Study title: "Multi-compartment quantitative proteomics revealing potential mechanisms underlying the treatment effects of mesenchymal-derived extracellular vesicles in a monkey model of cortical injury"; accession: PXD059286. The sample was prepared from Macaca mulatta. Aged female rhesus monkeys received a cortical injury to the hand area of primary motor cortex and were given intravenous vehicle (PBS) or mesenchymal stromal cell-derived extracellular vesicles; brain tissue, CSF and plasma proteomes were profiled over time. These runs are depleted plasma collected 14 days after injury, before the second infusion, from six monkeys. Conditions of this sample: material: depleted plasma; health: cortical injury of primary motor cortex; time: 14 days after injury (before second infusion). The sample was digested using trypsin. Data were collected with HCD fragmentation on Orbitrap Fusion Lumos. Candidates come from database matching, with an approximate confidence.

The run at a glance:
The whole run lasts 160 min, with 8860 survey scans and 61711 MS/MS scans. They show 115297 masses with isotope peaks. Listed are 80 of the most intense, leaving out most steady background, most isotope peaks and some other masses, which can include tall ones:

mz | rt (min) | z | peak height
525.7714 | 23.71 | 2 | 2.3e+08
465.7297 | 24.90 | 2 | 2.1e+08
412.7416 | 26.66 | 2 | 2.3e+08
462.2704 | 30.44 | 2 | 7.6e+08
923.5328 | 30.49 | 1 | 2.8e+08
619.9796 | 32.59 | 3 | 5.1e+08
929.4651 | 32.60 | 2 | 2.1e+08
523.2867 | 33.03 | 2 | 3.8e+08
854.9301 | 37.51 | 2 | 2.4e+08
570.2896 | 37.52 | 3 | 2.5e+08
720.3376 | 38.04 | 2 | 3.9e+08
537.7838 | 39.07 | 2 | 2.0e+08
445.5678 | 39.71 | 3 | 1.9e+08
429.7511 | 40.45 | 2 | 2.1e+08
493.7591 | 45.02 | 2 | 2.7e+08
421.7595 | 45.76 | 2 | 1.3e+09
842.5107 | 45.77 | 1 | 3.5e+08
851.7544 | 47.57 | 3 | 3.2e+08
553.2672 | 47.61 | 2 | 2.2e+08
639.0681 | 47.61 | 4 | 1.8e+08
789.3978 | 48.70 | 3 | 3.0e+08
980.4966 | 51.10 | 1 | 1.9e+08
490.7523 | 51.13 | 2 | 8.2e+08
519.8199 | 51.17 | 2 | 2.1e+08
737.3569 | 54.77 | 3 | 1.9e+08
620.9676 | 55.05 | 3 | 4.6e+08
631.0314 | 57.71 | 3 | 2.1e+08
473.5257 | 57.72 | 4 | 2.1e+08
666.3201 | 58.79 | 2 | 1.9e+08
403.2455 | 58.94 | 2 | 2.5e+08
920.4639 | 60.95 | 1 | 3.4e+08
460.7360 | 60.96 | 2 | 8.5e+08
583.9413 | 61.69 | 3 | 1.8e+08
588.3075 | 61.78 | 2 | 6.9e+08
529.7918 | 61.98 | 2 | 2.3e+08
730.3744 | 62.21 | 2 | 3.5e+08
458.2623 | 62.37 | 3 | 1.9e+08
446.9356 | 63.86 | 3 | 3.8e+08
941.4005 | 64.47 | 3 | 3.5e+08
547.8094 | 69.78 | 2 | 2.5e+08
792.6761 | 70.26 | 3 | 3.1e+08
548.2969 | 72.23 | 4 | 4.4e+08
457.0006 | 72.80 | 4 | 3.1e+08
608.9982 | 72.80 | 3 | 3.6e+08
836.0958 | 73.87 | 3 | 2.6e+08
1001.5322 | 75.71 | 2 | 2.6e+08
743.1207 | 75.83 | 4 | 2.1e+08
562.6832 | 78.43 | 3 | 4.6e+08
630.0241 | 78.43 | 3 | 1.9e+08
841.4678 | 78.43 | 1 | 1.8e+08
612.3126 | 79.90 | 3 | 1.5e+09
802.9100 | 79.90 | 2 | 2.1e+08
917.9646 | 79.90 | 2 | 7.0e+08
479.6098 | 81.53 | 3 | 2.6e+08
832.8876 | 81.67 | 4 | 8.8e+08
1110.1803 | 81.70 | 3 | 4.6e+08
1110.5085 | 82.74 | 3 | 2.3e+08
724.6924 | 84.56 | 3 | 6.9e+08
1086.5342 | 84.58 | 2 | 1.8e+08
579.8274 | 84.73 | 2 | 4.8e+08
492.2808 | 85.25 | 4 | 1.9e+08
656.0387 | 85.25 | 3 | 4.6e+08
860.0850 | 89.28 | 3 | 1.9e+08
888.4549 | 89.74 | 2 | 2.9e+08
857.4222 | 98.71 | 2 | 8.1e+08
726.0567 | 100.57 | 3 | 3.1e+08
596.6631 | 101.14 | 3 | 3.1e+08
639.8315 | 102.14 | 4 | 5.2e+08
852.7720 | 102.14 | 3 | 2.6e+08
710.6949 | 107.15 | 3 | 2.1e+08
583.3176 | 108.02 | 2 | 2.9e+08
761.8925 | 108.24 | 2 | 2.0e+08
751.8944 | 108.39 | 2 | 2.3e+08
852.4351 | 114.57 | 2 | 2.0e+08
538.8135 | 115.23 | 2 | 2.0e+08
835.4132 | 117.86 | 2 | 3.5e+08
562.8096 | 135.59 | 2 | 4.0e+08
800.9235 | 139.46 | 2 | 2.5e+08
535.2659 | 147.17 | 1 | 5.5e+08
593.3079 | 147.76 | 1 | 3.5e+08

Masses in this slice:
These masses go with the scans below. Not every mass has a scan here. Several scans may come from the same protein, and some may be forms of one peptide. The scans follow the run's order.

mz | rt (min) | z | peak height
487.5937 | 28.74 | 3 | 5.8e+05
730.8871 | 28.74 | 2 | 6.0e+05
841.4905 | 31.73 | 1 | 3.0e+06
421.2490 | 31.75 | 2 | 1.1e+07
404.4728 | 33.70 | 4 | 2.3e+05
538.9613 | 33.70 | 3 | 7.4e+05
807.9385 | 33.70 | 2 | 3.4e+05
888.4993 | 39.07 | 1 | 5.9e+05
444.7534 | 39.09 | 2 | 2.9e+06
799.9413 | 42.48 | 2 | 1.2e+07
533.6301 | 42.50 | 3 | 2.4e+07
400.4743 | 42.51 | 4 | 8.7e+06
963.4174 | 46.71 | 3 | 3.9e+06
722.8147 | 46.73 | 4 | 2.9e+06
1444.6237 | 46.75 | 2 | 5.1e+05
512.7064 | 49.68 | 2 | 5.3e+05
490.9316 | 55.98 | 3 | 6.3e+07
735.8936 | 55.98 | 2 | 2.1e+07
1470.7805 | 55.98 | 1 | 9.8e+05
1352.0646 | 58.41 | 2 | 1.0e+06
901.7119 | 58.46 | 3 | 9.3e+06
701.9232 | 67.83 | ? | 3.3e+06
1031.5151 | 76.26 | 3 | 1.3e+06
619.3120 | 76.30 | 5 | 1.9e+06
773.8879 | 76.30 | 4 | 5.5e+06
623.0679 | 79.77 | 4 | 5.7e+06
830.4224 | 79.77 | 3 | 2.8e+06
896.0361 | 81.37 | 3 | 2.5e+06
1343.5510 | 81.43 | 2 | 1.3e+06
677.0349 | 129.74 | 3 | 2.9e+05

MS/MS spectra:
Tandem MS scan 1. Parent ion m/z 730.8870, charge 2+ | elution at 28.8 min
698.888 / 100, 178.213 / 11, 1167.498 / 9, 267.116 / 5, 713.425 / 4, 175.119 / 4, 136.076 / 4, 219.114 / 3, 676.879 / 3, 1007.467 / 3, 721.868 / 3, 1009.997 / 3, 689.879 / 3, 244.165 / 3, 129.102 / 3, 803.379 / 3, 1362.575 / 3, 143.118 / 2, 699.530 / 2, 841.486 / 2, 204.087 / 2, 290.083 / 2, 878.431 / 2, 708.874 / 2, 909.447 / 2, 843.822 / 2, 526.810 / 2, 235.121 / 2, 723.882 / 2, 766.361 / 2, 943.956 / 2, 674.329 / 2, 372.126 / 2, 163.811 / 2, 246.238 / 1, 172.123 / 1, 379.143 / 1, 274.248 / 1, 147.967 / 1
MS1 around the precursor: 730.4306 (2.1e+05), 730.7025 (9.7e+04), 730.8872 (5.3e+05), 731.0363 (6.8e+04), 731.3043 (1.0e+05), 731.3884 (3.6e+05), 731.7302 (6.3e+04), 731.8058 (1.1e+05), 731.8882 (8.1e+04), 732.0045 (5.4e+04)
Peak labels: 175.119 [y1], 698.888 [parent-64^2+], 713.425 [y6], 721.868 [parent-18^2+], 841.486 [y7]
Assignment: TSAGM[+15.9949]RQPQLISR 90%

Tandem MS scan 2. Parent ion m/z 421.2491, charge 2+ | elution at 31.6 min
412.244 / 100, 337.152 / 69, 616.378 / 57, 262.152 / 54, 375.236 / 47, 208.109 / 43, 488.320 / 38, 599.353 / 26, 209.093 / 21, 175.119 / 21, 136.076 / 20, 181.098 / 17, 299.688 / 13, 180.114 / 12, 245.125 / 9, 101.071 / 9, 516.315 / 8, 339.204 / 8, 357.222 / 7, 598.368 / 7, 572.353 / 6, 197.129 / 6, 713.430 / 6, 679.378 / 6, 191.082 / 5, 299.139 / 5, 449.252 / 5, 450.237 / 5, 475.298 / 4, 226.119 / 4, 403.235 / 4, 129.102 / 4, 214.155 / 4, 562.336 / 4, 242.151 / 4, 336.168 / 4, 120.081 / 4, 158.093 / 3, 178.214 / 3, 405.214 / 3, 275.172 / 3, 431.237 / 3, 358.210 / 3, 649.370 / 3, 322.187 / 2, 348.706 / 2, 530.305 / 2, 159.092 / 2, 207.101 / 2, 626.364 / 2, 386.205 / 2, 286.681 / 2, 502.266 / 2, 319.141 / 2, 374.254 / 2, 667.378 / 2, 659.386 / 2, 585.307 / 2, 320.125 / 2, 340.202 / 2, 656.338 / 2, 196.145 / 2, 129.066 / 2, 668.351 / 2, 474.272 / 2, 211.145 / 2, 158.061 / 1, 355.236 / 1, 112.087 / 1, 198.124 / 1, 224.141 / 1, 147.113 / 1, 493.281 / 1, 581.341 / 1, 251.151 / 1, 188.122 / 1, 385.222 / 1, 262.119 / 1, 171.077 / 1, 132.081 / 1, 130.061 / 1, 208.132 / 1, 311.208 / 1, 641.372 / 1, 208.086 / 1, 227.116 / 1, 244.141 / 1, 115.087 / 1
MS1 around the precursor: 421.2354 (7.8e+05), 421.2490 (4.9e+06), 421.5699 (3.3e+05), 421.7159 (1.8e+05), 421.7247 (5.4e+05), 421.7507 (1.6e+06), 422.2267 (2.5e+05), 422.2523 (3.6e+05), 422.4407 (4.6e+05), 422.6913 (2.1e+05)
Peak labels: 101.071 [a1], 112.087 [R-17 immonium], 158.093 [y1-17], 175.119 [y1], 198.124 [a2], 208.109 [b2-18], 209.093 [b2-17], 214.155 [int QL-28], 226.119 [b2], 242.151 [int QL], 244.141 [y2-18], 245.125 [y2-17], 262.152 [y2], 299.688 [y5-18^2+], 336.168 [b3-18], 337.152 [b3-17], 339.204 [int PQL], 348.706 [y6-17^2+], 355.236 [int QLI], 357.222 [y6^2+], 358.210 [y3-17], 375.236 [y3], 412.244 [parent-18^2+], 449.252 [b4-18], 450.237 [b4-17], 488.320 [y4], 562.336 [b5-18], 598.368 [y5-18], 599.353 [y5-17], 616.378 [y5], 649.370 [b6-18], 667.378 [b6], 713.430 [y6]
Assignment: QPQLISR 99%

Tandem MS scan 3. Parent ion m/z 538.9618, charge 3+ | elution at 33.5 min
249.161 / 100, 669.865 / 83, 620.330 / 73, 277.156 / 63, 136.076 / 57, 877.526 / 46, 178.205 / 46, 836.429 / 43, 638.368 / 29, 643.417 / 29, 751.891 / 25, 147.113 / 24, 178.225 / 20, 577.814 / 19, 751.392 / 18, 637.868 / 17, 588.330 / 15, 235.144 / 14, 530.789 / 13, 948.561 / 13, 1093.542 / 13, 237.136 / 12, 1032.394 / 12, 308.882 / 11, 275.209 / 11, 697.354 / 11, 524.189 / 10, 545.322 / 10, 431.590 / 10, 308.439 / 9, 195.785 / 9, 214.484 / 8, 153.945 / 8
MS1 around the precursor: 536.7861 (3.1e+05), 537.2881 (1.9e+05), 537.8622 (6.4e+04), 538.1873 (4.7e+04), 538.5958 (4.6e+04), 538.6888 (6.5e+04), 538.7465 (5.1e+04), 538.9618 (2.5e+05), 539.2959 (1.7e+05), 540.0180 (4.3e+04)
Peak labels: 136.076 [Y immonium], 147.113 [y1], 249.161 [a2], 275.209 [y2], 277.156 [b2], 588.330 [y12-64^2+], 620.330 [y12^2+], 637.868 [y13-64^2+], 643.417 [y6], 669.865 [y13^2+], 751.392 [y14^2+], 751.891 [y14^2+ M+1], 877.526 [y8], 948.561 [y9]
Assignment: IYVSGM[+15.9949]APHPSLAKK 99%

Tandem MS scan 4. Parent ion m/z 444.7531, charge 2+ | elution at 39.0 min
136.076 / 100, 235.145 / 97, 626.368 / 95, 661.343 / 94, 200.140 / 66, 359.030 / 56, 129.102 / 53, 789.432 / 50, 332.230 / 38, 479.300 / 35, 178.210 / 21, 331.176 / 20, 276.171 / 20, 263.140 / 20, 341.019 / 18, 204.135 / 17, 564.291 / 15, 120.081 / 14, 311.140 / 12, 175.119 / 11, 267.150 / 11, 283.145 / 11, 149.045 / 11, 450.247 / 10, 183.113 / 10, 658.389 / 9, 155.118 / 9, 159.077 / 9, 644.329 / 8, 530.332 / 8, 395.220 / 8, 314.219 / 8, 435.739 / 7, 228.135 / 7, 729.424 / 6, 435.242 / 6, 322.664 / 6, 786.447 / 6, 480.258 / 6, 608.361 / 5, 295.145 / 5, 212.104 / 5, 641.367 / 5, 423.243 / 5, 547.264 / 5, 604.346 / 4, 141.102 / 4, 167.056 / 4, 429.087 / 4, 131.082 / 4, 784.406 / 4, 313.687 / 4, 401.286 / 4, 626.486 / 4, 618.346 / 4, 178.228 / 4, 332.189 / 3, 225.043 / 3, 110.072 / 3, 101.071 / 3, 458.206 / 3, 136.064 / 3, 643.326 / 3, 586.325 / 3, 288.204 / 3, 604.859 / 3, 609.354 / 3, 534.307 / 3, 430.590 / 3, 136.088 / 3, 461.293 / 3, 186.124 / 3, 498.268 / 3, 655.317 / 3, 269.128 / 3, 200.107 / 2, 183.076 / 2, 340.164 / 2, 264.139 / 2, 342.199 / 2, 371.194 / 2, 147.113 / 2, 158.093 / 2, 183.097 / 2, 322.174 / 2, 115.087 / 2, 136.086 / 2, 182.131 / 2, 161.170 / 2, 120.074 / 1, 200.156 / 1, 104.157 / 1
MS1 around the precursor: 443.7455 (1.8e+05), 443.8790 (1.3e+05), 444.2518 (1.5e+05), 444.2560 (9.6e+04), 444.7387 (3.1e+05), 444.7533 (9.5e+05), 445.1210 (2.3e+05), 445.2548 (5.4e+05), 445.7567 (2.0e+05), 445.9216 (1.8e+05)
Peak labels: 120.081 [F immonium], 129.102 [y1-18], 136.076 [Y immonium], 147.113 [y1], 186.124 [y2-18], 204.135 [y2], 235.145 [a2], 263.140 [b2], 267.150 [int FF-28], 276.171 [int FK], 283.145 [int YF-28], 295.145 [int FF], 311.140 [int YF], 313.687 [y5^2+], 314.219 [y3-18], 332.230 [y3], 395.220 [y6^2+], 423.243 [int FFK], 458.206 [int YFF], 479.300 [y4], 626.368 [y5], 789.432 [y6]
Assignment: VYFFKGK 99%

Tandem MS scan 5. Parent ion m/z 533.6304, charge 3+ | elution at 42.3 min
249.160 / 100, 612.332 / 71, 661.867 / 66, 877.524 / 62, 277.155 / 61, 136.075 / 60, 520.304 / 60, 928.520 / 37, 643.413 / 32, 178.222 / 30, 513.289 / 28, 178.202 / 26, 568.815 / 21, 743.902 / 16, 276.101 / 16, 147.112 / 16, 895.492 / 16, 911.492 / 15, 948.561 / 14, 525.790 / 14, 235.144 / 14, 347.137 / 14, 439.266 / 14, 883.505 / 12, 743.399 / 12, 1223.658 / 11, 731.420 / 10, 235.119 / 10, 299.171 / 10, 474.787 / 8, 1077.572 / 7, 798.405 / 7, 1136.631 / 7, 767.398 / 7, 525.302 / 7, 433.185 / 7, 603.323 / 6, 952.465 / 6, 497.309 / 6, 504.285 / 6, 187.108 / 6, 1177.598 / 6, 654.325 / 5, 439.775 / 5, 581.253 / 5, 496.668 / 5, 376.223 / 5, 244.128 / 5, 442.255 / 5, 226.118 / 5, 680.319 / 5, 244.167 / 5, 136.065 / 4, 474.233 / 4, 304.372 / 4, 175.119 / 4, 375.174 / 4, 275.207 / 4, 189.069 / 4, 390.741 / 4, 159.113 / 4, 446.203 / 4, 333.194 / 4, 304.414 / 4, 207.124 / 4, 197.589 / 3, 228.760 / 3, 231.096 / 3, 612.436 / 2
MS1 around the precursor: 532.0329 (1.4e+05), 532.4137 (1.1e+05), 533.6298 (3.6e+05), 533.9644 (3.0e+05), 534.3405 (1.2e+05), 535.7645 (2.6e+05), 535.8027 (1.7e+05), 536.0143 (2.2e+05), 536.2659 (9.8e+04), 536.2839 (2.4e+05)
Against scan 3, the neutral mass is about 15.99 Da lighter. Shared peaks include that scan's b2, y1, y2, y6, y8 and y9. Moved by the same mass, divided by the ion's charge: scan 3's y12^2+ to 612.332, y13^2+ to 661.867, y14^2+ to 743.399.
Peak labels: 136.075 [Y immonium], 147.112 [y1], 159.113 [int VS-28], 187.108 [int VS], 189.069 [int GM], 207.124 [int PH-28], 226.118 [int VSG-18], 235.119 [int PH], 244.128 [int VSG], 249.160 [a2], 275.207 [y2], 276.101 [int SGM], 277.155 [b2], 347.137 [int SGMA], 376.223 [b3], 390.741 [y7^2+], 439.266 [y8^2+], 474.787 [y9^2+], 497.309 [int PSLAK], 568.815 [y11^2+], 603.323 [y12-18^2+], 612.332 [y12^2+], 643.413 [y6], 661.867 [y13^2+], 743.399 [y14^2+], 743.902 [y14^2+ M+1], 877.524 [y8], 948.561 [y9], 1136.631 [y11], 1223.658 [y12]
Assignment: IYVSGMAPHPSLAKK 99%

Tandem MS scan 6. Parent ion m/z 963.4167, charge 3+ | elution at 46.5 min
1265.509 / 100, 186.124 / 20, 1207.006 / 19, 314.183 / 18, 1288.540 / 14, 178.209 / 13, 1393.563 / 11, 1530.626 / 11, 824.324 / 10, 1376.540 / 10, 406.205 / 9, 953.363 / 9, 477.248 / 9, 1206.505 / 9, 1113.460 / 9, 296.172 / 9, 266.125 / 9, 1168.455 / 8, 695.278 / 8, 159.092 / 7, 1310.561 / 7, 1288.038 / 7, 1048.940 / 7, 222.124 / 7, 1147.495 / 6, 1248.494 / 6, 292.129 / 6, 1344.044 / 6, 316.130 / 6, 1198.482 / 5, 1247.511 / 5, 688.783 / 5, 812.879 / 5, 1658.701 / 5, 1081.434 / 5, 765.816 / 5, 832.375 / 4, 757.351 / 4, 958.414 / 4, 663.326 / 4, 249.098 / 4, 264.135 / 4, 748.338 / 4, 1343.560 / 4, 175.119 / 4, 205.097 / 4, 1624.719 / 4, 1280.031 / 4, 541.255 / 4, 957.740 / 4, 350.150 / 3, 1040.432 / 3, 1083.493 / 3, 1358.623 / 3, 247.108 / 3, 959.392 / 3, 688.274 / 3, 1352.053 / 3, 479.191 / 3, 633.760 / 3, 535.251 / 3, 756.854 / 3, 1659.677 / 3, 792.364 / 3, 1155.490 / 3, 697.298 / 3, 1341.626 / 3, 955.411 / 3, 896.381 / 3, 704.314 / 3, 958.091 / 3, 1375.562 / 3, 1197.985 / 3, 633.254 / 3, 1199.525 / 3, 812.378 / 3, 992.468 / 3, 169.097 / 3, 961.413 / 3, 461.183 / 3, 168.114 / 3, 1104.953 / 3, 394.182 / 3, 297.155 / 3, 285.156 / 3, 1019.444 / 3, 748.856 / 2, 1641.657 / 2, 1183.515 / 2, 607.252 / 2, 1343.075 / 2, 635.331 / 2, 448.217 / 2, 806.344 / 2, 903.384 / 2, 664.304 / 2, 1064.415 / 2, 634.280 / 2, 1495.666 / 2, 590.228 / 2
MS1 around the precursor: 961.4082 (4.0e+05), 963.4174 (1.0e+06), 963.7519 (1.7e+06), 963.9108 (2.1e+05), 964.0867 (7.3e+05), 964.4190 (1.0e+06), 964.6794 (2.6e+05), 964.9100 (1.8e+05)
Peak labels: 159.092 [W immonium], 168.114 [b2-18], 169.097 [b2-17], 175.119 [y1], 186.124 [b2], 264.135 [int QY-28], 266.125 [int QH], 292.129 [int QY], 296.172 [b3-18], 297.155 [b3-17], 314.183 [b3], 316.130 [int WE], 350.150 [int YW], 394.182 [int QHQ], 406.205 [y4], 461.183 [int YWE-18], 477.248 [b4], 479.191 [int YWE], 535.251 [y5], 541.255 [int QFQH], 607.252 [int QYWE], 633.254 [y11^2+], 633.760 [y11^2+ M+1], 635.331 [a5], 663.326 [b5], 688.274 [y12-18^2+], 688.783 [y12-17^2+], 695.278 [y6], 697.298 [y12^2+], 748.338 [b11^2+], 765.816 [y13^2+], 792.364 [b6], 812.378 [b12^2+], 812.879 [b12^2+ M+1], 824.324 [y7], 903.384 [y15^2+], 953.363 [y8], 957.740 [parent-17^3+], 958.414 [y16-18^2+], 1040.432 [y17-17^2+], 1048.940 [y17^2+], 1081.434 [y9], 1083.493 [b8], 1104.953 [y18-17^2+], 1113.460 [y18^2+], 1168.455 [y10], 1197.985 [y19-17^2+], 1198.482 [y19-17^2+ M+1], 1206.505 [y19^2+], 1207.006 [y19^2+ M+1], 1247.511 [y11-18], 1248.494 [y11-17], 1265.509 [y11], 1288.038 [y20^2+], 1288.540 [y20^2+ M+1], 1343.075 [y21-18^2+], 1343.560 [y21-17^2+], 1352.053 [y21^2+], 1358.623 [b10], 1375.562 [y12-18], 1376.540 [y12-17], 1393.563 [y12], 1495.666 [b11], 1530.626 [y13], 1641.657 [y14-17], 1658.701 [y14]
Assignment: GKQYWEYQFQHQPSQEEC[+57.0215]EGSSR 99%

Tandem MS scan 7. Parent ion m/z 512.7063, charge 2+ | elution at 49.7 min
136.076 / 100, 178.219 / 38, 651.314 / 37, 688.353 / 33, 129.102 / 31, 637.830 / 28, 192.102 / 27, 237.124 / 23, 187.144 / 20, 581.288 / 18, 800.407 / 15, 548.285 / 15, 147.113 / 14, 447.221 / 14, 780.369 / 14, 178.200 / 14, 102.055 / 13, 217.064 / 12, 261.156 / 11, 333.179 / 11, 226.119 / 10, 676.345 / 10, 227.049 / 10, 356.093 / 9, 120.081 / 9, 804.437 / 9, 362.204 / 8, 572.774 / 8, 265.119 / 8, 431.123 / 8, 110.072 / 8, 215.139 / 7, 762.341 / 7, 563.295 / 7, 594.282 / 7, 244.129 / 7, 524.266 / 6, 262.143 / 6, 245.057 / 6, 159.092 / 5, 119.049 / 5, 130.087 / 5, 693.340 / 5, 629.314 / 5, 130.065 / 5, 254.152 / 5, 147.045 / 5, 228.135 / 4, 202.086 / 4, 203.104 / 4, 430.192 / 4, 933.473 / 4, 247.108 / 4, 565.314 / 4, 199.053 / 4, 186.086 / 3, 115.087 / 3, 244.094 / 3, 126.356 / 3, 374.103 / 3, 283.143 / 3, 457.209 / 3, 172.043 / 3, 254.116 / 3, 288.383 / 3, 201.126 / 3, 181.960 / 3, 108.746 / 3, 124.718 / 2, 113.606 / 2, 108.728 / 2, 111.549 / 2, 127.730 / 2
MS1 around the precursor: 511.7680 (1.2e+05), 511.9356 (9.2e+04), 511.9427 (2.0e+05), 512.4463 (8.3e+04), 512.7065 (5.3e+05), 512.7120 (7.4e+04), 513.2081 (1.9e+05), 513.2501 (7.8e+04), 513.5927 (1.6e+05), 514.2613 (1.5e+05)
Peak labels: 102.055 [E immonium], 120.081 [F immonium], 129.102 [y1-18], 130.087 [y1-17], 147.113 [y1], 217.064 [a2], 227.049 [b2-18], 244.129 [y2-18], 245.057 [b2], 262.143 [y2], 333.179 [y3], 356.093 [b3-18], 374.103 [b3], 430.192 [y4-17], 431.123 [b4], 447.221 [y4], 594.282 [y5], 651.314 [y6], 762.341 [y7-18]
Assignment: C[+39.9949]TEGFNADK 75%; something else 25%

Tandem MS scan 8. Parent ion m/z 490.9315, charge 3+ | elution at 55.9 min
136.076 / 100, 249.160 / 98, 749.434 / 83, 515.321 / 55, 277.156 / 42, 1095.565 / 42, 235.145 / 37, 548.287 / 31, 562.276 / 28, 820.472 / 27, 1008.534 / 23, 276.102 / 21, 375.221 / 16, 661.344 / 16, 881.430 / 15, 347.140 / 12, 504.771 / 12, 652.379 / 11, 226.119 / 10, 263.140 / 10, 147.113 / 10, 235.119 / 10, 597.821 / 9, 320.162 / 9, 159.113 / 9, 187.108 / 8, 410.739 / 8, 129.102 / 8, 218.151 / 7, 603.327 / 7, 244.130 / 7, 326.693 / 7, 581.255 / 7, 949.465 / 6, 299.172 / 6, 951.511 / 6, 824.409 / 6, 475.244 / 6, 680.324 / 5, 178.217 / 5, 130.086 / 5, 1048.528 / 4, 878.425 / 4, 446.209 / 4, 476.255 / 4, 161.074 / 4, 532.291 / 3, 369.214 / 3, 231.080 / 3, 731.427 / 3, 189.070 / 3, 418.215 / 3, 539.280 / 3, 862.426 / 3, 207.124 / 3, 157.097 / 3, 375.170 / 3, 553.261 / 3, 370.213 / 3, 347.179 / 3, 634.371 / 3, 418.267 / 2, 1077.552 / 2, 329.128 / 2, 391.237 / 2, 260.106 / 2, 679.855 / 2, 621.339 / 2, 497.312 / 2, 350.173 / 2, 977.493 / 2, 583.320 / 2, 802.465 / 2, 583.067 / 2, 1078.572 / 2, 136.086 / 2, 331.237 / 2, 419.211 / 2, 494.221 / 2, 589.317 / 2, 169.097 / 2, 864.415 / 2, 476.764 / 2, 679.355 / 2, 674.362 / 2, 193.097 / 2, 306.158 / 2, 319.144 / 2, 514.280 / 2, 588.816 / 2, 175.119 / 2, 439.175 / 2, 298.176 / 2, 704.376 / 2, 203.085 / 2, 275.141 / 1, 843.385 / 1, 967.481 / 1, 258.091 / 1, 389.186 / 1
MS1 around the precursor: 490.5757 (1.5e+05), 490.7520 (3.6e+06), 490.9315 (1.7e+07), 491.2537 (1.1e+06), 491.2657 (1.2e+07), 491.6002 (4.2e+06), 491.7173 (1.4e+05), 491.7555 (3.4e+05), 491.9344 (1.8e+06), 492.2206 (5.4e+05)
Against scan 5, this peptide measures about 128.10 Da lighter. The peaks in common include that scan's b2 and y1. Shifted by that mass, divided by the ion's charge: that scan's y6 to 515.321 (y5 here), y7^2+ to 326.693 (y6^2+ here), y8 to 749.434 (y7 here), y8^2+ to 375.221 (y7^2+ here), y9 to 820.472 (y8 here).
Peak labels: 129.102 [y1-18], 130.086 [y1-17], 136.076 [Y immonium], 147.113 [y1], 159.113 [int VS-28], 161.074 [int GM-28], 169.097 [int AP], 187.108 [int VS], 189.070 [int GM], 203.085 [int MA], 207.124 [int PH-28], 218.151 [y2], 226.119 [int VSG-18], 235.119 [int PH], 235.145 [int YV-28], 244.130 [int VSG], 249.160 [a2], 258.091 [int SGM-18], 260.106 [int GMA], 263.140 [int YV], 276.102 [int SGM], 277.156 [b2], 298.176 [int PSL], 306.158 [int APH], 326.693 [y6^2+], 331.237 [y3], 347.140 [int SGMA], 350.173 [int YVS], 369.214 [int PSLA], 375.170 [int VSGM], 375.221 [y7^2+], 410.739 [y8^2+], 418.267 [y4], 476.255 [y9^2+], 497.312 [y5-18], 504.771 [y10^2+], 515.321 [y5], 532.291 [int PHPSL], 539.280 [y11-18^2+], 548.287 [y11^2+], 588.816 [y12-18^2+], 589.317 [y12-18^2+ M+1], 597.821 [y12^2+], 603.327 [int PHPSLA], 634.371 [y6-18], 652.379 [y6], 679.355 [y13^2+], 679.855 [y13^2+ M+1], 731.427 [y7-18], 749.434 [y7], 802.465 [y8-18], 820.472 [y8], 951.511 [y9], 1008.534 [y10], 1077.552 [y11-18], 1095.565 [y11]
Assignment: IYVSGMAPHPSLAK 99%

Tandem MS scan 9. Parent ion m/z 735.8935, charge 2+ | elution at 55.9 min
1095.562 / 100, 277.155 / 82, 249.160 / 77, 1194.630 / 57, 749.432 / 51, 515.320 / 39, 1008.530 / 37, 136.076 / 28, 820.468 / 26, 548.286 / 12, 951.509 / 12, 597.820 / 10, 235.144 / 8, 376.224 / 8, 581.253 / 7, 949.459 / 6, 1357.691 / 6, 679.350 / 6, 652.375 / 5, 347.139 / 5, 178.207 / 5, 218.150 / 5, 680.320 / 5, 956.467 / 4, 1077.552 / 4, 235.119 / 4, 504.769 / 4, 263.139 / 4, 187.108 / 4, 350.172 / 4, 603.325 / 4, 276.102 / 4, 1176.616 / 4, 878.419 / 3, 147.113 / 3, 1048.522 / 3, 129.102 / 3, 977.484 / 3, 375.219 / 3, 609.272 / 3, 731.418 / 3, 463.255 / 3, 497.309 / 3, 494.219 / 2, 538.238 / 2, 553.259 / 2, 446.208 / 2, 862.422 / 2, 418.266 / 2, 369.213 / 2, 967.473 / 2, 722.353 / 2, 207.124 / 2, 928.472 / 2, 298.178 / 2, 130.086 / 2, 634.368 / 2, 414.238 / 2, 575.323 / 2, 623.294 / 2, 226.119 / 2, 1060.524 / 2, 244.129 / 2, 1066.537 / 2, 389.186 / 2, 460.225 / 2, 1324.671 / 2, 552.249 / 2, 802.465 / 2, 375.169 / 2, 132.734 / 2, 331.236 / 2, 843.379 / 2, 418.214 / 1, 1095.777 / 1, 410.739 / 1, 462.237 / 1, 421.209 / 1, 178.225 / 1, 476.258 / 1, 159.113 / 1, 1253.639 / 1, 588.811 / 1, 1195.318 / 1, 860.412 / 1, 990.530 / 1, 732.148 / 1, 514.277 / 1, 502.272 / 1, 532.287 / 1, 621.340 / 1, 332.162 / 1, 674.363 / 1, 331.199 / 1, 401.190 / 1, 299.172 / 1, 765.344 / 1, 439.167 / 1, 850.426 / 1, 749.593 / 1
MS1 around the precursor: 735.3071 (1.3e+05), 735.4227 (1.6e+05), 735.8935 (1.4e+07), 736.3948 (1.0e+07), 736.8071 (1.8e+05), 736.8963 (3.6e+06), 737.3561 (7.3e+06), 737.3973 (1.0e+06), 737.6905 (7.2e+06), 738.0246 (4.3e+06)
The same neutral mass as scan 8, in a different charge state and at about the same time. Recurring here: scan 8's y9, y9^2+, y10, y10^2+, y11, y11^2+, y12^2+ and y13^2+.
Peak labels: 129.102 [y1-18], 130.086 [y1-17], 136.076 [Y immonium], 147.113 [y1], 159.113 [int VS-28], 187.108 [int VS], 207.124 [int PH-28], 218.150 [y2], 226.119 [int VSG-18], 235.119 [int PH], 235.144 [int YV-28], 244.129 [int VSG], 249.160 [a2], 263.139 [int YV], 276.102 [int SGM], 277.155 [b2], 298.178 [int PSL], 331.236 [y3], 332.162 [int YVS-18], 347.139 [int SGMA], 350.172 [int YVS], 369.213 [int PSLA], 375.169 [int VSGM], 375.219 [y7^2+], 376.224 [b3], 410.739 [y8^2+], 418.266 [y4], 463.255 [b4], 476.258 [y9^2+], 497.309 [y5-18], 502.272 [b5-18], 504.769 [y10^2+], 515.320 [y5], 532.287 [int PHPSL], 548.286 [y11^2+], 588.811 [y12-18^2+], 597.820 [y12^2+], 603.325 [int PHPSLA], 634.368 [y6-18], 652.375 [y6], 679.350 [y13^2+], 722.353 [b7], 731.418 [y7-18], 749.432 [y7], 802.465 [y8-18], 820.468 [y8], 928.472 [a9], 951.509 [y9], 956.467 [b9], 1008.530 [y10], 1077.552 [y11-18], 1095.562 [y11], 1176.616 [y12-18], 1194.630 [y12], 1253.639 [b12], 1324.671 [b13], 1357.691 [y13]
Assignment: IYVSGMAPHPSLAK 99%

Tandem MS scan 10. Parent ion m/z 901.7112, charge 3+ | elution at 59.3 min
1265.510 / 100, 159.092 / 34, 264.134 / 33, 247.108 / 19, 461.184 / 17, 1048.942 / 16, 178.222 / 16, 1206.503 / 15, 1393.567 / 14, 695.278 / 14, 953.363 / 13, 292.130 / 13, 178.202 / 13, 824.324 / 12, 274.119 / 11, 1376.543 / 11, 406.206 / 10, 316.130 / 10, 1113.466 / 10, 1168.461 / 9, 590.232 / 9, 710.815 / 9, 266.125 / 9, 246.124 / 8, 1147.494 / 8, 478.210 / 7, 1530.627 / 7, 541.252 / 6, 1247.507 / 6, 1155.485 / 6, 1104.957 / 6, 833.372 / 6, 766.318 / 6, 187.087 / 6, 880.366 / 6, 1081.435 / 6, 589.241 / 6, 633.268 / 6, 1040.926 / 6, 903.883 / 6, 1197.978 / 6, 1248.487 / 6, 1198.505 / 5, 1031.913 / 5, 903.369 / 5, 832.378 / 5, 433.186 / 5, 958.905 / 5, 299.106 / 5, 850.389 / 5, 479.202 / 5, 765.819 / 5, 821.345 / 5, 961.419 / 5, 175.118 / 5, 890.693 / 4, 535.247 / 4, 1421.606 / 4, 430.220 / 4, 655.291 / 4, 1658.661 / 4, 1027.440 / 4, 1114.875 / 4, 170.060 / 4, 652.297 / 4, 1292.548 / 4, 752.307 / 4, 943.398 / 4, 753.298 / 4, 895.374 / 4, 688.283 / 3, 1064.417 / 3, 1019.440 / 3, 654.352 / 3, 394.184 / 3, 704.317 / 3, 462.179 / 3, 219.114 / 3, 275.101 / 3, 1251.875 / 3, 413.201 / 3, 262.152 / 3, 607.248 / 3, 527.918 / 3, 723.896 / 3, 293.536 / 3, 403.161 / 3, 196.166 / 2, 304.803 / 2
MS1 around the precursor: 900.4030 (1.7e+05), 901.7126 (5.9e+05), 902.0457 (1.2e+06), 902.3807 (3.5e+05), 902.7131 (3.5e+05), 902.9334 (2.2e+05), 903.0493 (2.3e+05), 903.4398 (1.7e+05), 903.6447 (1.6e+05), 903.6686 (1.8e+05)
Compared with scan 6, this peptide measures about 185.12 Da lighter. The peaks in common include that scan's y10, y11, y12, y13, y13^2+, y17^2+, y18^2+ and y19^2+. Moved by the same mass: that scan's b4 to 292.130 (b2 here), b5 to 478.210 (b3 here), b6 to 607.248 (b4 here).
Peak labels: 159.092 [W immonium], 175.118 [y1], 262.152 [y2], 264.134 [a2], 266.125 [int QH], 274.119 [b2-18], 275.101 [b2-17], 292.130 [b2], 316.130 [int WE], 394.184 [int QHQ], 406.206 [y4], 461.184 [b3-17], 478.210 [b3], 535.247 [y5], 541.252 [int QFQH], 589.241 [b4-18], 590.232 [b4-17], 607.248 [b4], 688.283 [y12-18^2+], 695.278 [y6], 710.815 [b10-18^2+], 752.307 [b5-18], 753.298 [b5-17], 765.819 [y13^2+], 766.318 [y13^2+ M+1], 824.324 [y7], 880.366 [b6-18], 953.363 [y8], 958.905 [y16-17^2+], 1027.440 [b7-18], 1048.942 [y17^2+], 1081.435 [y9], 1104.957 [y18-17^2+], 1113.466 [y18^2+], 1155.485 [b8-18], 1168.461 [y10], 1197.978 [y19-17^2+], 1206.503 [y19^2+], 1247.507 [y11-18], 1248.487 [y11-17], 1265.510 [y11], 1292.548 [b9-18], 1376.543 [y12-17], 1393.567 [y12], 1421.606 [b10-17], 1530.627 [y13]
Assignment: QYWEYQFQHQPSQEEC[+57.0215]EGSSR 99%

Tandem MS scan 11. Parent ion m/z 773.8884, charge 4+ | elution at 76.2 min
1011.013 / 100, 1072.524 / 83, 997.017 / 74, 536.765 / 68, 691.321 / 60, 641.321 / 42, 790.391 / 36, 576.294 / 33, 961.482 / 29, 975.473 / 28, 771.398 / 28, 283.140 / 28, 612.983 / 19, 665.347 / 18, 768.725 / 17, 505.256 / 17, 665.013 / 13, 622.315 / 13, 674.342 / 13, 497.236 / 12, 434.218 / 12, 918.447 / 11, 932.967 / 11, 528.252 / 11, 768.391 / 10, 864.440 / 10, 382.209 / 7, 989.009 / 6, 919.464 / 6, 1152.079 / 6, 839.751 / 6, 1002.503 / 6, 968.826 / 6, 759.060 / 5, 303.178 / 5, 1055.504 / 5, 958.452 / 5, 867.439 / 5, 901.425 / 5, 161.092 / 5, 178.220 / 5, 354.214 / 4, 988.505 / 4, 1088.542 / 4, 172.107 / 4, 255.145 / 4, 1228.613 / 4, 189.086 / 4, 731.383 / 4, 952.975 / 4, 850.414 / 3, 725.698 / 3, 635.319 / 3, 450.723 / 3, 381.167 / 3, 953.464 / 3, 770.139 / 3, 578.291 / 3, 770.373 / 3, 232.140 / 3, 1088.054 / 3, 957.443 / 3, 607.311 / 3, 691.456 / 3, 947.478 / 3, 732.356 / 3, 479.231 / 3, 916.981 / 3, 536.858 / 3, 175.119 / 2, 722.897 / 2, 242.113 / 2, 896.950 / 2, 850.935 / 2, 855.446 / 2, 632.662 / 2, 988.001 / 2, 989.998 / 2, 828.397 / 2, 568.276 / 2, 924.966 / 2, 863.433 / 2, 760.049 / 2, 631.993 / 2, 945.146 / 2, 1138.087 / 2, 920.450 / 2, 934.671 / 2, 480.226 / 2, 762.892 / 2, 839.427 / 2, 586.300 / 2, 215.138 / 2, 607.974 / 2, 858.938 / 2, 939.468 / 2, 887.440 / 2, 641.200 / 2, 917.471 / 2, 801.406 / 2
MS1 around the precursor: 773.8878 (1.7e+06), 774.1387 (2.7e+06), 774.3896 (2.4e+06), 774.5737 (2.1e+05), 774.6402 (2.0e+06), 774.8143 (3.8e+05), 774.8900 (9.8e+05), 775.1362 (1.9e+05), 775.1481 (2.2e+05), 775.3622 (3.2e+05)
Peak labels: 161.092 [a2], 175.119 [y1], 189.086 [b2], 232.140 [y2], 242.113 [b3-18], 283.140 [int PGQ], 303.178 [y3], 381.167 [int WHG], 382.209 [int VPGQ], 434.218 [y4], 450.723 [y9-18^2+], 479.231 [b9^2+], 497.236 [int PGQVD], 505.256 [y5], 528.252 [y11-17^2+], 536.765 [y11^2+], 568.276 [int PGQVDA], 576.294 [y6], 586.300 [y12^2+], 622.315 [b16^3+], 641.321 [b17^3+], 674.342 [b18^3+], 691.321 [y7], 725.698 [b20^3+], 732.356 [b7], 762.892 [b14-17^2+], 768.391 [b21^3+], 768.725 [b21^3+ M+1], 771.398 [b14^2+], 790.391 [y8], 801.406 [b22^3+], 839.751 [b23^3+], 863.433 [b24^3+], 864.440 [b15^2+], 901.425 [y9-17], 918.447 [y9], 932.967 [b16^2+], 945.146 [y26^3+], 952.975 [b17-17^2+], 958.452 [y10-17], 961.482 [b17^2+], 968.826 [y27^3+], 975.473 [y10], 1002.503 [b18-17^2+], 1011.013 [b18^2+], 1055.504 [y11-17], 1072.524 [y11], 1088.054 [b20^2+], 1152.079 [b21^2+], 1228.613 [y13]
Assignment: TSAGMRQPQLISRDWHGVPGQVDAAMAGR 99%

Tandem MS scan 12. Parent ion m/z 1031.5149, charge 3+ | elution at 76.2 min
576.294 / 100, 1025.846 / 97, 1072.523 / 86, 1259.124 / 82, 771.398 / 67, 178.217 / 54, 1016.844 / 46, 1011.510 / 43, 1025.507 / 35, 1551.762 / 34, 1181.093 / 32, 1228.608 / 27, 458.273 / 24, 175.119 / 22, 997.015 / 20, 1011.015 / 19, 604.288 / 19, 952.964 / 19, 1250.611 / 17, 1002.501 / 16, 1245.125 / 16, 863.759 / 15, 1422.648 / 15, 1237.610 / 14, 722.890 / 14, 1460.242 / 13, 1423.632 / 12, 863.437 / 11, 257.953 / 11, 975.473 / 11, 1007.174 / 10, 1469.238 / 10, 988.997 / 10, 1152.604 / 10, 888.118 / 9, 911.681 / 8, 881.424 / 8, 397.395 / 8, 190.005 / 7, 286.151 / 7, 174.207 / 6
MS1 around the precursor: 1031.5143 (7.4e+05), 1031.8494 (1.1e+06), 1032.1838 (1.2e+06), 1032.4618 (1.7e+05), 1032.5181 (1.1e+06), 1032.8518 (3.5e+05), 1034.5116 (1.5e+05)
Same neutral mass as scan 11, in a different charge state and at about the same time. The peaks in common include that scan's b14^2+, b18^2+, y1, y6, y10, y11 and y13.
Peak labels: 175.119 [y1], 286.151 [y3-17], 576.294 [y6], 604.288 [b6], 771.398 [b14^2+], 952.964 [b17-17^2+], 975.473 [y10], 1002.501 [b18-17^2+], 1011.015 [b18^2+], 1011.510 [b18^2+ M+1], 1025.507 [parent-18^3+], 1025.846 [parent-17^3+], 1072.523 [y11], 1181.093 [y22^2+], 1228.608 [y13], 1245.125 [y23^2+], 1250.611 [b23-17^2+], 1259.124 [b23^2+], 1551.762 [y15]
Assignment: TSAGMRQPQLISRDWHGVPGQVDAAMAGR 90%

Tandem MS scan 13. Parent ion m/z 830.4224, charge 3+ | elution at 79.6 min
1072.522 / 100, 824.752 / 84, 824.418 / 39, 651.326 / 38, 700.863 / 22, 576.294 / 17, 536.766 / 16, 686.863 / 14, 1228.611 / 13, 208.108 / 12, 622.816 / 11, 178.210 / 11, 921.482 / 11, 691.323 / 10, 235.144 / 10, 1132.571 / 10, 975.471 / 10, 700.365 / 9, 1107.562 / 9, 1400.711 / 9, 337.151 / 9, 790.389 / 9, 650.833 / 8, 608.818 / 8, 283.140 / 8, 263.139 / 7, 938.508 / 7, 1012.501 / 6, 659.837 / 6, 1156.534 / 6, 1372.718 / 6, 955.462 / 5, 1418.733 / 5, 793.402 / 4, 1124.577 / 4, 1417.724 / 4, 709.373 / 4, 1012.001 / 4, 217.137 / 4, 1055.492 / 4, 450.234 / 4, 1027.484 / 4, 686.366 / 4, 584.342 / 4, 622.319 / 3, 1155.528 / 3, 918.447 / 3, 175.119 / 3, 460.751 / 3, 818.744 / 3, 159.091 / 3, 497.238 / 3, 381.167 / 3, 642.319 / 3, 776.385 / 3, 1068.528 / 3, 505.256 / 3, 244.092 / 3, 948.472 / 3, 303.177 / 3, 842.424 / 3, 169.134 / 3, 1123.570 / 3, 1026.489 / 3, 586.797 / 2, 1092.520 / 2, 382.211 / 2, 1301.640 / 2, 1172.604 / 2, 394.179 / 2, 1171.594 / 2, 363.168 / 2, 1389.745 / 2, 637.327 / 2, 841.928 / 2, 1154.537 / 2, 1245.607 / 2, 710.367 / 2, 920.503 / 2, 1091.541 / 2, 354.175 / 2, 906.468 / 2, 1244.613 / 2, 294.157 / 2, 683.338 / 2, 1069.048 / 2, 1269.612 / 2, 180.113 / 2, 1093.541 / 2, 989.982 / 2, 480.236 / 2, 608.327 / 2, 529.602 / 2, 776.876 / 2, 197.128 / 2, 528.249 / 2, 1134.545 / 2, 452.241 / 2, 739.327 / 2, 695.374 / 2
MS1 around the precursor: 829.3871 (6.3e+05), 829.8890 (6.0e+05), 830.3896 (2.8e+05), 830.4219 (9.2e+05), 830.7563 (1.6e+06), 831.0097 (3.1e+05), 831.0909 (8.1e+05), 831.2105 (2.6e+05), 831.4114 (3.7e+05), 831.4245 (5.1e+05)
Compared with scan 12, this peptide measures about 603.28 Da lighter. The peaks in common include scan 12's y1, y6, y10, y11 and y13. Shifted by that mass, divided by the ion's charge: scan 12's b18^2+ to 709.373 (b12^2+ here).
Peak labels: 159.091 [W immonium], 169.134 [int VP-28], 175.119 [y1], 197.128 [int VP], 208.108 [b2-18], 283.140 [int PGQ], 294.157 [int HGV], 303.177 [y3], 337.151 [b3-17], 354.175 [b3], 381.167 [int WHG], 382.211 [int VPGQ], 450.234 [b4-17], 460.751 [b8-18^2+], 480.236 [int WHGV], 497.238 [int PGQVD], 505.256 [y5], 528.249 [y11-17^2+], 536.766 [y11^2+], 576.294 [y6], 622.319 [b10-18^2+], 622.816 [b10-17^2+], 650.833 [b11-18^2+], 651.326 [b11-17^2+], 659.837 [b11^2+], 683.338 [y14^2+], 691.323 [y7], 700.365 [b12-18^2+], 700.863 [b12-17^2+], 709.373 [b12^2+], 776.385 [y15^2+], 790.389 [y8], 824.418 [parent-18^3+], 824.752 [parent-17^3+], 841.928 [b15-17^2+], 842.424 [b15-17^2+ M+1], 918.447 [y9], 920.503 [b8-18], 921.482 [b8-17], 938.508 [b8], 948.472 [b17-18^2+], 955.462 [y18^2+], 975.471 [y10], 1012.001 [y19^2+], 1012.501 [y19^2+ M+1], 1055.492 [y11-17], 1072.522 [y11], 1107.562 [b9-17], 1123.570 [y21-18^2+], 1124.577 [b9], 1132.571 [y21^2+], 1171.594 [y12], 1172.604 [y12 M+1], 1228.611 [y13], 1244.613 [b10-17], 1245.607 [b10-17 M+1], 1301.640 [b11-17], 1389.745 [a12], 1400.711 [b12-17], 1417.724 [b12], 1418.733 [b12 M+1]
Assignment: QPQLISRDWHGVPGQVDAAMAGR 99%

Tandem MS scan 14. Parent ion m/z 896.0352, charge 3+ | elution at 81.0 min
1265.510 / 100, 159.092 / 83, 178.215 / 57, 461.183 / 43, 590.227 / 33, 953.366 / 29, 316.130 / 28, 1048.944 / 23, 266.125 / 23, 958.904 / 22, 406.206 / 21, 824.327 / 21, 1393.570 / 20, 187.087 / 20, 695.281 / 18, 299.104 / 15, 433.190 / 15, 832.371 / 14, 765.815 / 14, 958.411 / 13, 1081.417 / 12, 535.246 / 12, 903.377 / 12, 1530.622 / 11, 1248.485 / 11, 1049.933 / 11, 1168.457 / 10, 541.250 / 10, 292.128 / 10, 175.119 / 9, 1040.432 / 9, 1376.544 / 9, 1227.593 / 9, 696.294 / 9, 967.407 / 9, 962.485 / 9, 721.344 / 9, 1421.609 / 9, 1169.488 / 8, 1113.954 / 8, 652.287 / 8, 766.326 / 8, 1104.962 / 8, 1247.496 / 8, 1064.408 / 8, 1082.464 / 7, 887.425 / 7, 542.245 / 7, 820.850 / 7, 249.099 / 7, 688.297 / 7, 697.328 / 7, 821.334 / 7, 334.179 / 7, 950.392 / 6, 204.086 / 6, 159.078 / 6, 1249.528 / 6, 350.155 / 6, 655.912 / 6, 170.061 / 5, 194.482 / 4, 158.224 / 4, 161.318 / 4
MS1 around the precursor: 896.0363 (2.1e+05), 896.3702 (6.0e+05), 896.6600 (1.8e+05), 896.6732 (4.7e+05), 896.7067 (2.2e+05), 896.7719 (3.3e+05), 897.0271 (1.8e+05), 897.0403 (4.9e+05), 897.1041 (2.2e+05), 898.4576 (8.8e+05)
Compared with scan 10, the neutral mass is about 17.03 Da lighter. Shared peaks include scan 10's y8, y9, y10, y11, y12, y13, y13^2+ and y17^2+. Shifted by that mass: scan 10's b3 to 461.183, b4 to 590.227.
Peak labels: 159.092 [W immonium], 175.119 [y1], 266.125 [int QH], 292.128 [int YQ], 316.130 [int WE], 406.206 [y4], 433.190 [a3], 461.183 [b3], 535.246 [y5], 541.250 [int QFQH], 590.227 [b4], 695.281 [y6], 765.815 [y13^2+], 820.850 [y14-18^2+], 821.334 [y14-17^2+], 824.327 [y7], 903.377 [y15^2+], 953.366 [y8], 958.411 [y16-18^2+], 958.904 [y16-17^2+], 967.407 [y16^2+], 1040.432 [y17-17^2+], 1048.944 [y17^2+], 1064.408 [y9-17], 1081.417 [y9], 1168.457 [y10], 1247.496 [y11-18], 1248.485 [y11-17], 1265.510 [y11], 1376.544 [y12-17], 1393.570 [y12], 1530.622 [y13]
Assignment: [-17.0265]-QYWEYQFQHQPSQEEC[+57.0215]EGSSR 99%

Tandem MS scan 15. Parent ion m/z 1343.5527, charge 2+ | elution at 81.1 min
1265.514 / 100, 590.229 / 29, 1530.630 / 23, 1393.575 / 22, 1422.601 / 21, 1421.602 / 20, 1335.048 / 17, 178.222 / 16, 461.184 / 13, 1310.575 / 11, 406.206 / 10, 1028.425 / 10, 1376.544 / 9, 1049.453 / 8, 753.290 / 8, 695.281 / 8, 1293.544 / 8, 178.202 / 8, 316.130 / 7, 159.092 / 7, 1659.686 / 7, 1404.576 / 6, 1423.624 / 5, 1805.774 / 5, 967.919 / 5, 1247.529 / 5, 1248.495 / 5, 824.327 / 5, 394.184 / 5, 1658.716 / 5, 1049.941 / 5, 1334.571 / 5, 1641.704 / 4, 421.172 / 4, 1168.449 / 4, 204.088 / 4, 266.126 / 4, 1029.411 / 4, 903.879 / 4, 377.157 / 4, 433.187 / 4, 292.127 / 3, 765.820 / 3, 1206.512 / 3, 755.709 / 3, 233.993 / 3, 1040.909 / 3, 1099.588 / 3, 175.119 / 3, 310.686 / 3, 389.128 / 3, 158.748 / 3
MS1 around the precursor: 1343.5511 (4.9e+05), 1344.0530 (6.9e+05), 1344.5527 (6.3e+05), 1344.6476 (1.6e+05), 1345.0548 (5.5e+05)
The same neutral mass as scan 14, in a different charge state and at about the same time. The peaks in common include scan 14's y4, y6, y7, y10, y11, y12, y13 and y13^2+.
Peak labels: 159.092 [W immonium], 175.119 [y1], 266.126 [int QH], 316.130 [int WE], 394.184 [int QHQ], 406.206 [y4], 421.172 [int EYQ], 433.187 [a3], 461.184 [b3], 590.229 [b4], 695.281 [y6], 753.290 [b5], 765.820 [y13^2+], 824.327 [y7], 1028.425 [b7], 1168.449 [y10], 1206.512 [y19^2+], 1248.495 [y11-17], 1265.514 [y11], 1293.544 [b9], 1334.571 [parent-18^2+], 1335.048 [parent-17^2+], 1376.544 [y12-17], 1393.575 [y12], 1404.576 [b10-17], 1421.602 [b10], 1422.601 [b10 M+1], 1530.630 [y13], 1658.716 [y14], 1805.774 [y15]
Assignment: [-17.0265]-QYWEYQFQHQPSQEEC[+57.0215]EGSSR 99%

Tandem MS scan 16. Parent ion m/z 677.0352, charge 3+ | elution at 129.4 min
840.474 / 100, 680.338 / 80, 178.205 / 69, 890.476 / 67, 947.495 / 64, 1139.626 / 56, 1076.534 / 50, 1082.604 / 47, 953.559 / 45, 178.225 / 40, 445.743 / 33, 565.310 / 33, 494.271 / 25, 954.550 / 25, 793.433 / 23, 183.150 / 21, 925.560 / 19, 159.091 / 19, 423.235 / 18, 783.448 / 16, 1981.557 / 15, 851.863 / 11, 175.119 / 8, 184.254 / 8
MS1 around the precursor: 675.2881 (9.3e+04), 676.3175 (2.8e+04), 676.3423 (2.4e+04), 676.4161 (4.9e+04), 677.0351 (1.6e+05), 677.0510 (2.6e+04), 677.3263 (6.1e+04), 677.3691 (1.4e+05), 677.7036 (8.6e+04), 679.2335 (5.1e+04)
Peak labels: 159.091 [W immonium], 175.119 [y1], 423.235 [y3], 445.743 [y8^2+], 494.271 [y4], 565.310 [y5], 680.338 [y6], 783.448 [b6], 793.433 [y7], 840.474 [b7], 890.476 [y8], 925.560 [a8], 947.495 [y9], 953.559 [b8], 1076.534 [y10], 1082.604 [b9], 1139.626 [b10]
Assignment: LIRDVWGIEGPIDAAFTR 99%

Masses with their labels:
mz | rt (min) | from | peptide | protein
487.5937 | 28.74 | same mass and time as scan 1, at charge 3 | TSAGM[+15.9949]RQPQLISR | Vitronectin (G7NGJ1)
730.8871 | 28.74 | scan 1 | TSAGM[+15.9949]RQPQLISR | Vitronectin (G7NGJ1)
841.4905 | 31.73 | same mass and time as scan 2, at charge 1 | QPQLISR | Vitronectin (G7NGJ1)
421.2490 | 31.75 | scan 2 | QPQLISR | Vitronectin (G7NGJ1)
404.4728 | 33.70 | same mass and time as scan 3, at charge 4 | IYVSGM[+15.9949]APHPSLAKK | Vitronectin (G7NGJ1)
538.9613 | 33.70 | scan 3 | IYVSGM[+15.9949]APHPSLAKK | Vitronectin (G7NGJ1)
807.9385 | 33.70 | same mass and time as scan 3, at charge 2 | IYVSGM[+15.9949]APHPSLAKK | Vitronectin (G7NGJ1)
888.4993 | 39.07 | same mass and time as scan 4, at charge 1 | VYFFKGK | a variant or close relative of Vitronectin (G7NGJ1)
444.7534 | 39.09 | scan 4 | VYFFKGK | a variant or close relative of Vitronectin (G7NGJ1)
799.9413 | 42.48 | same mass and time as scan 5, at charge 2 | IYVSGMAPHPSLAKK | Vitronectin (G7NGJ1)
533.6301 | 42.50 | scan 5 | IYVSGMAPHPSLAKK | Vitronectin (G7NGJ1)
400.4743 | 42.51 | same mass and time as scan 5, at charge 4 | IYVSGMAPHPSLAKK | Vitronectin (G7NGJ1)
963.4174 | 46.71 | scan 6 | GKQYWEYQFQHQPSQEEC[+57.0215]EGSSR | Vitronectin (G7NGJ1)
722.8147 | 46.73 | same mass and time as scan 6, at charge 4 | GKQYWEYQFQHQPSQEEC[+57.0215]EGSSR | Vitronectin (G7NGJ1)
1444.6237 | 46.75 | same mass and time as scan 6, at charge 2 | GKQYWEYQFQHQPSQEEC[+57.0215]EGSSR | Vitronectin (G7NGJ1)
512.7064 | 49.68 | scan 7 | C[+39.9949]TEGFNADK (uncertain) | Vitronectin (G7NGJ1), if the peptide is right
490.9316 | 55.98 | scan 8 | IYVSGMAPHPSLAK | Vitronectin (G7NGJ1)
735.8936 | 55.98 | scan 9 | IYVSGMAPHPSLAK | Vitronectin (G7NGJ1)
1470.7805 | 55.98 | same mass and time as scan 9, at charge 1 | IYVSGMAPHPSLAK | Vitronectin (G7NGJ1)
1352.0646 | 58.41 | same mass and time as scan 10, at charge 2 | QYWEYQFQHQPSQEEC[+57.0215]EGSSR | Vitronectin (G7NGJ1)
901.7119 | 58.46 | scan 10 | QYWEYQFQHQPSQEEC[+57.0215]EGSSR | Vitronectin (G7NGJ1)
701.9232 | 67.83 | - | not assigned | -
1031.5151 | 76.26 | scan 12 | TSAGMRQPQLISRDWHGVPGQVDAAMAGR | Vitronectin (G7NGJ1)
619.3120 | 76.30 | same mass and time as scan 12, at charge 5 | TSAGMRQPQLISRDWHGVPGQVDAAMAGR | Vitronectin (G7NGJ1)
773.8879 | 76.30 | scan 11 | TSAGMRQPQLISRDWHGVPGQVDAAMAGR | Vitronectin (G7NGJ1)
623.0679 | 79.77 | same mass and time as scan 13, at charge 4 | QPQLISRDWHGVPGQVDAAMAGR | Vitronectin (G7NGJ1)
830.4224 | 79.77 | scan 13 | QPQLISRDWHGVPGQVDAAMAGR | Vitronectin (G7NGJ1)
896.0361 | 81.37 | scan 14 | [-17.0265]-QYWEYQFQHQPSQEEC[+57.0215]EGSSR | Vitronectin (G7NGJ1)
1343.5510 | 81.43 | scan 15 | [-17.0265]-QYWEYQFQHQPSQEEC[+57.0215]EGSSR | Vitronectin (G7NGJ1)
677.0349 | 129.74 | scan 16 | LIRDVWGIEGPIDAAFTR | Vitronectin (G7NGJ1)

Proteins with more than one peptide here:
- Scans 1, 2, 3, 4, 5, 6, 8, 9, 10, 11, 12, 13, 14, 15 and 16: 10 peptides of Vitronectin (EGK_08321, G7NGJ1) or of its close relatives. Scan 7 may belong here too.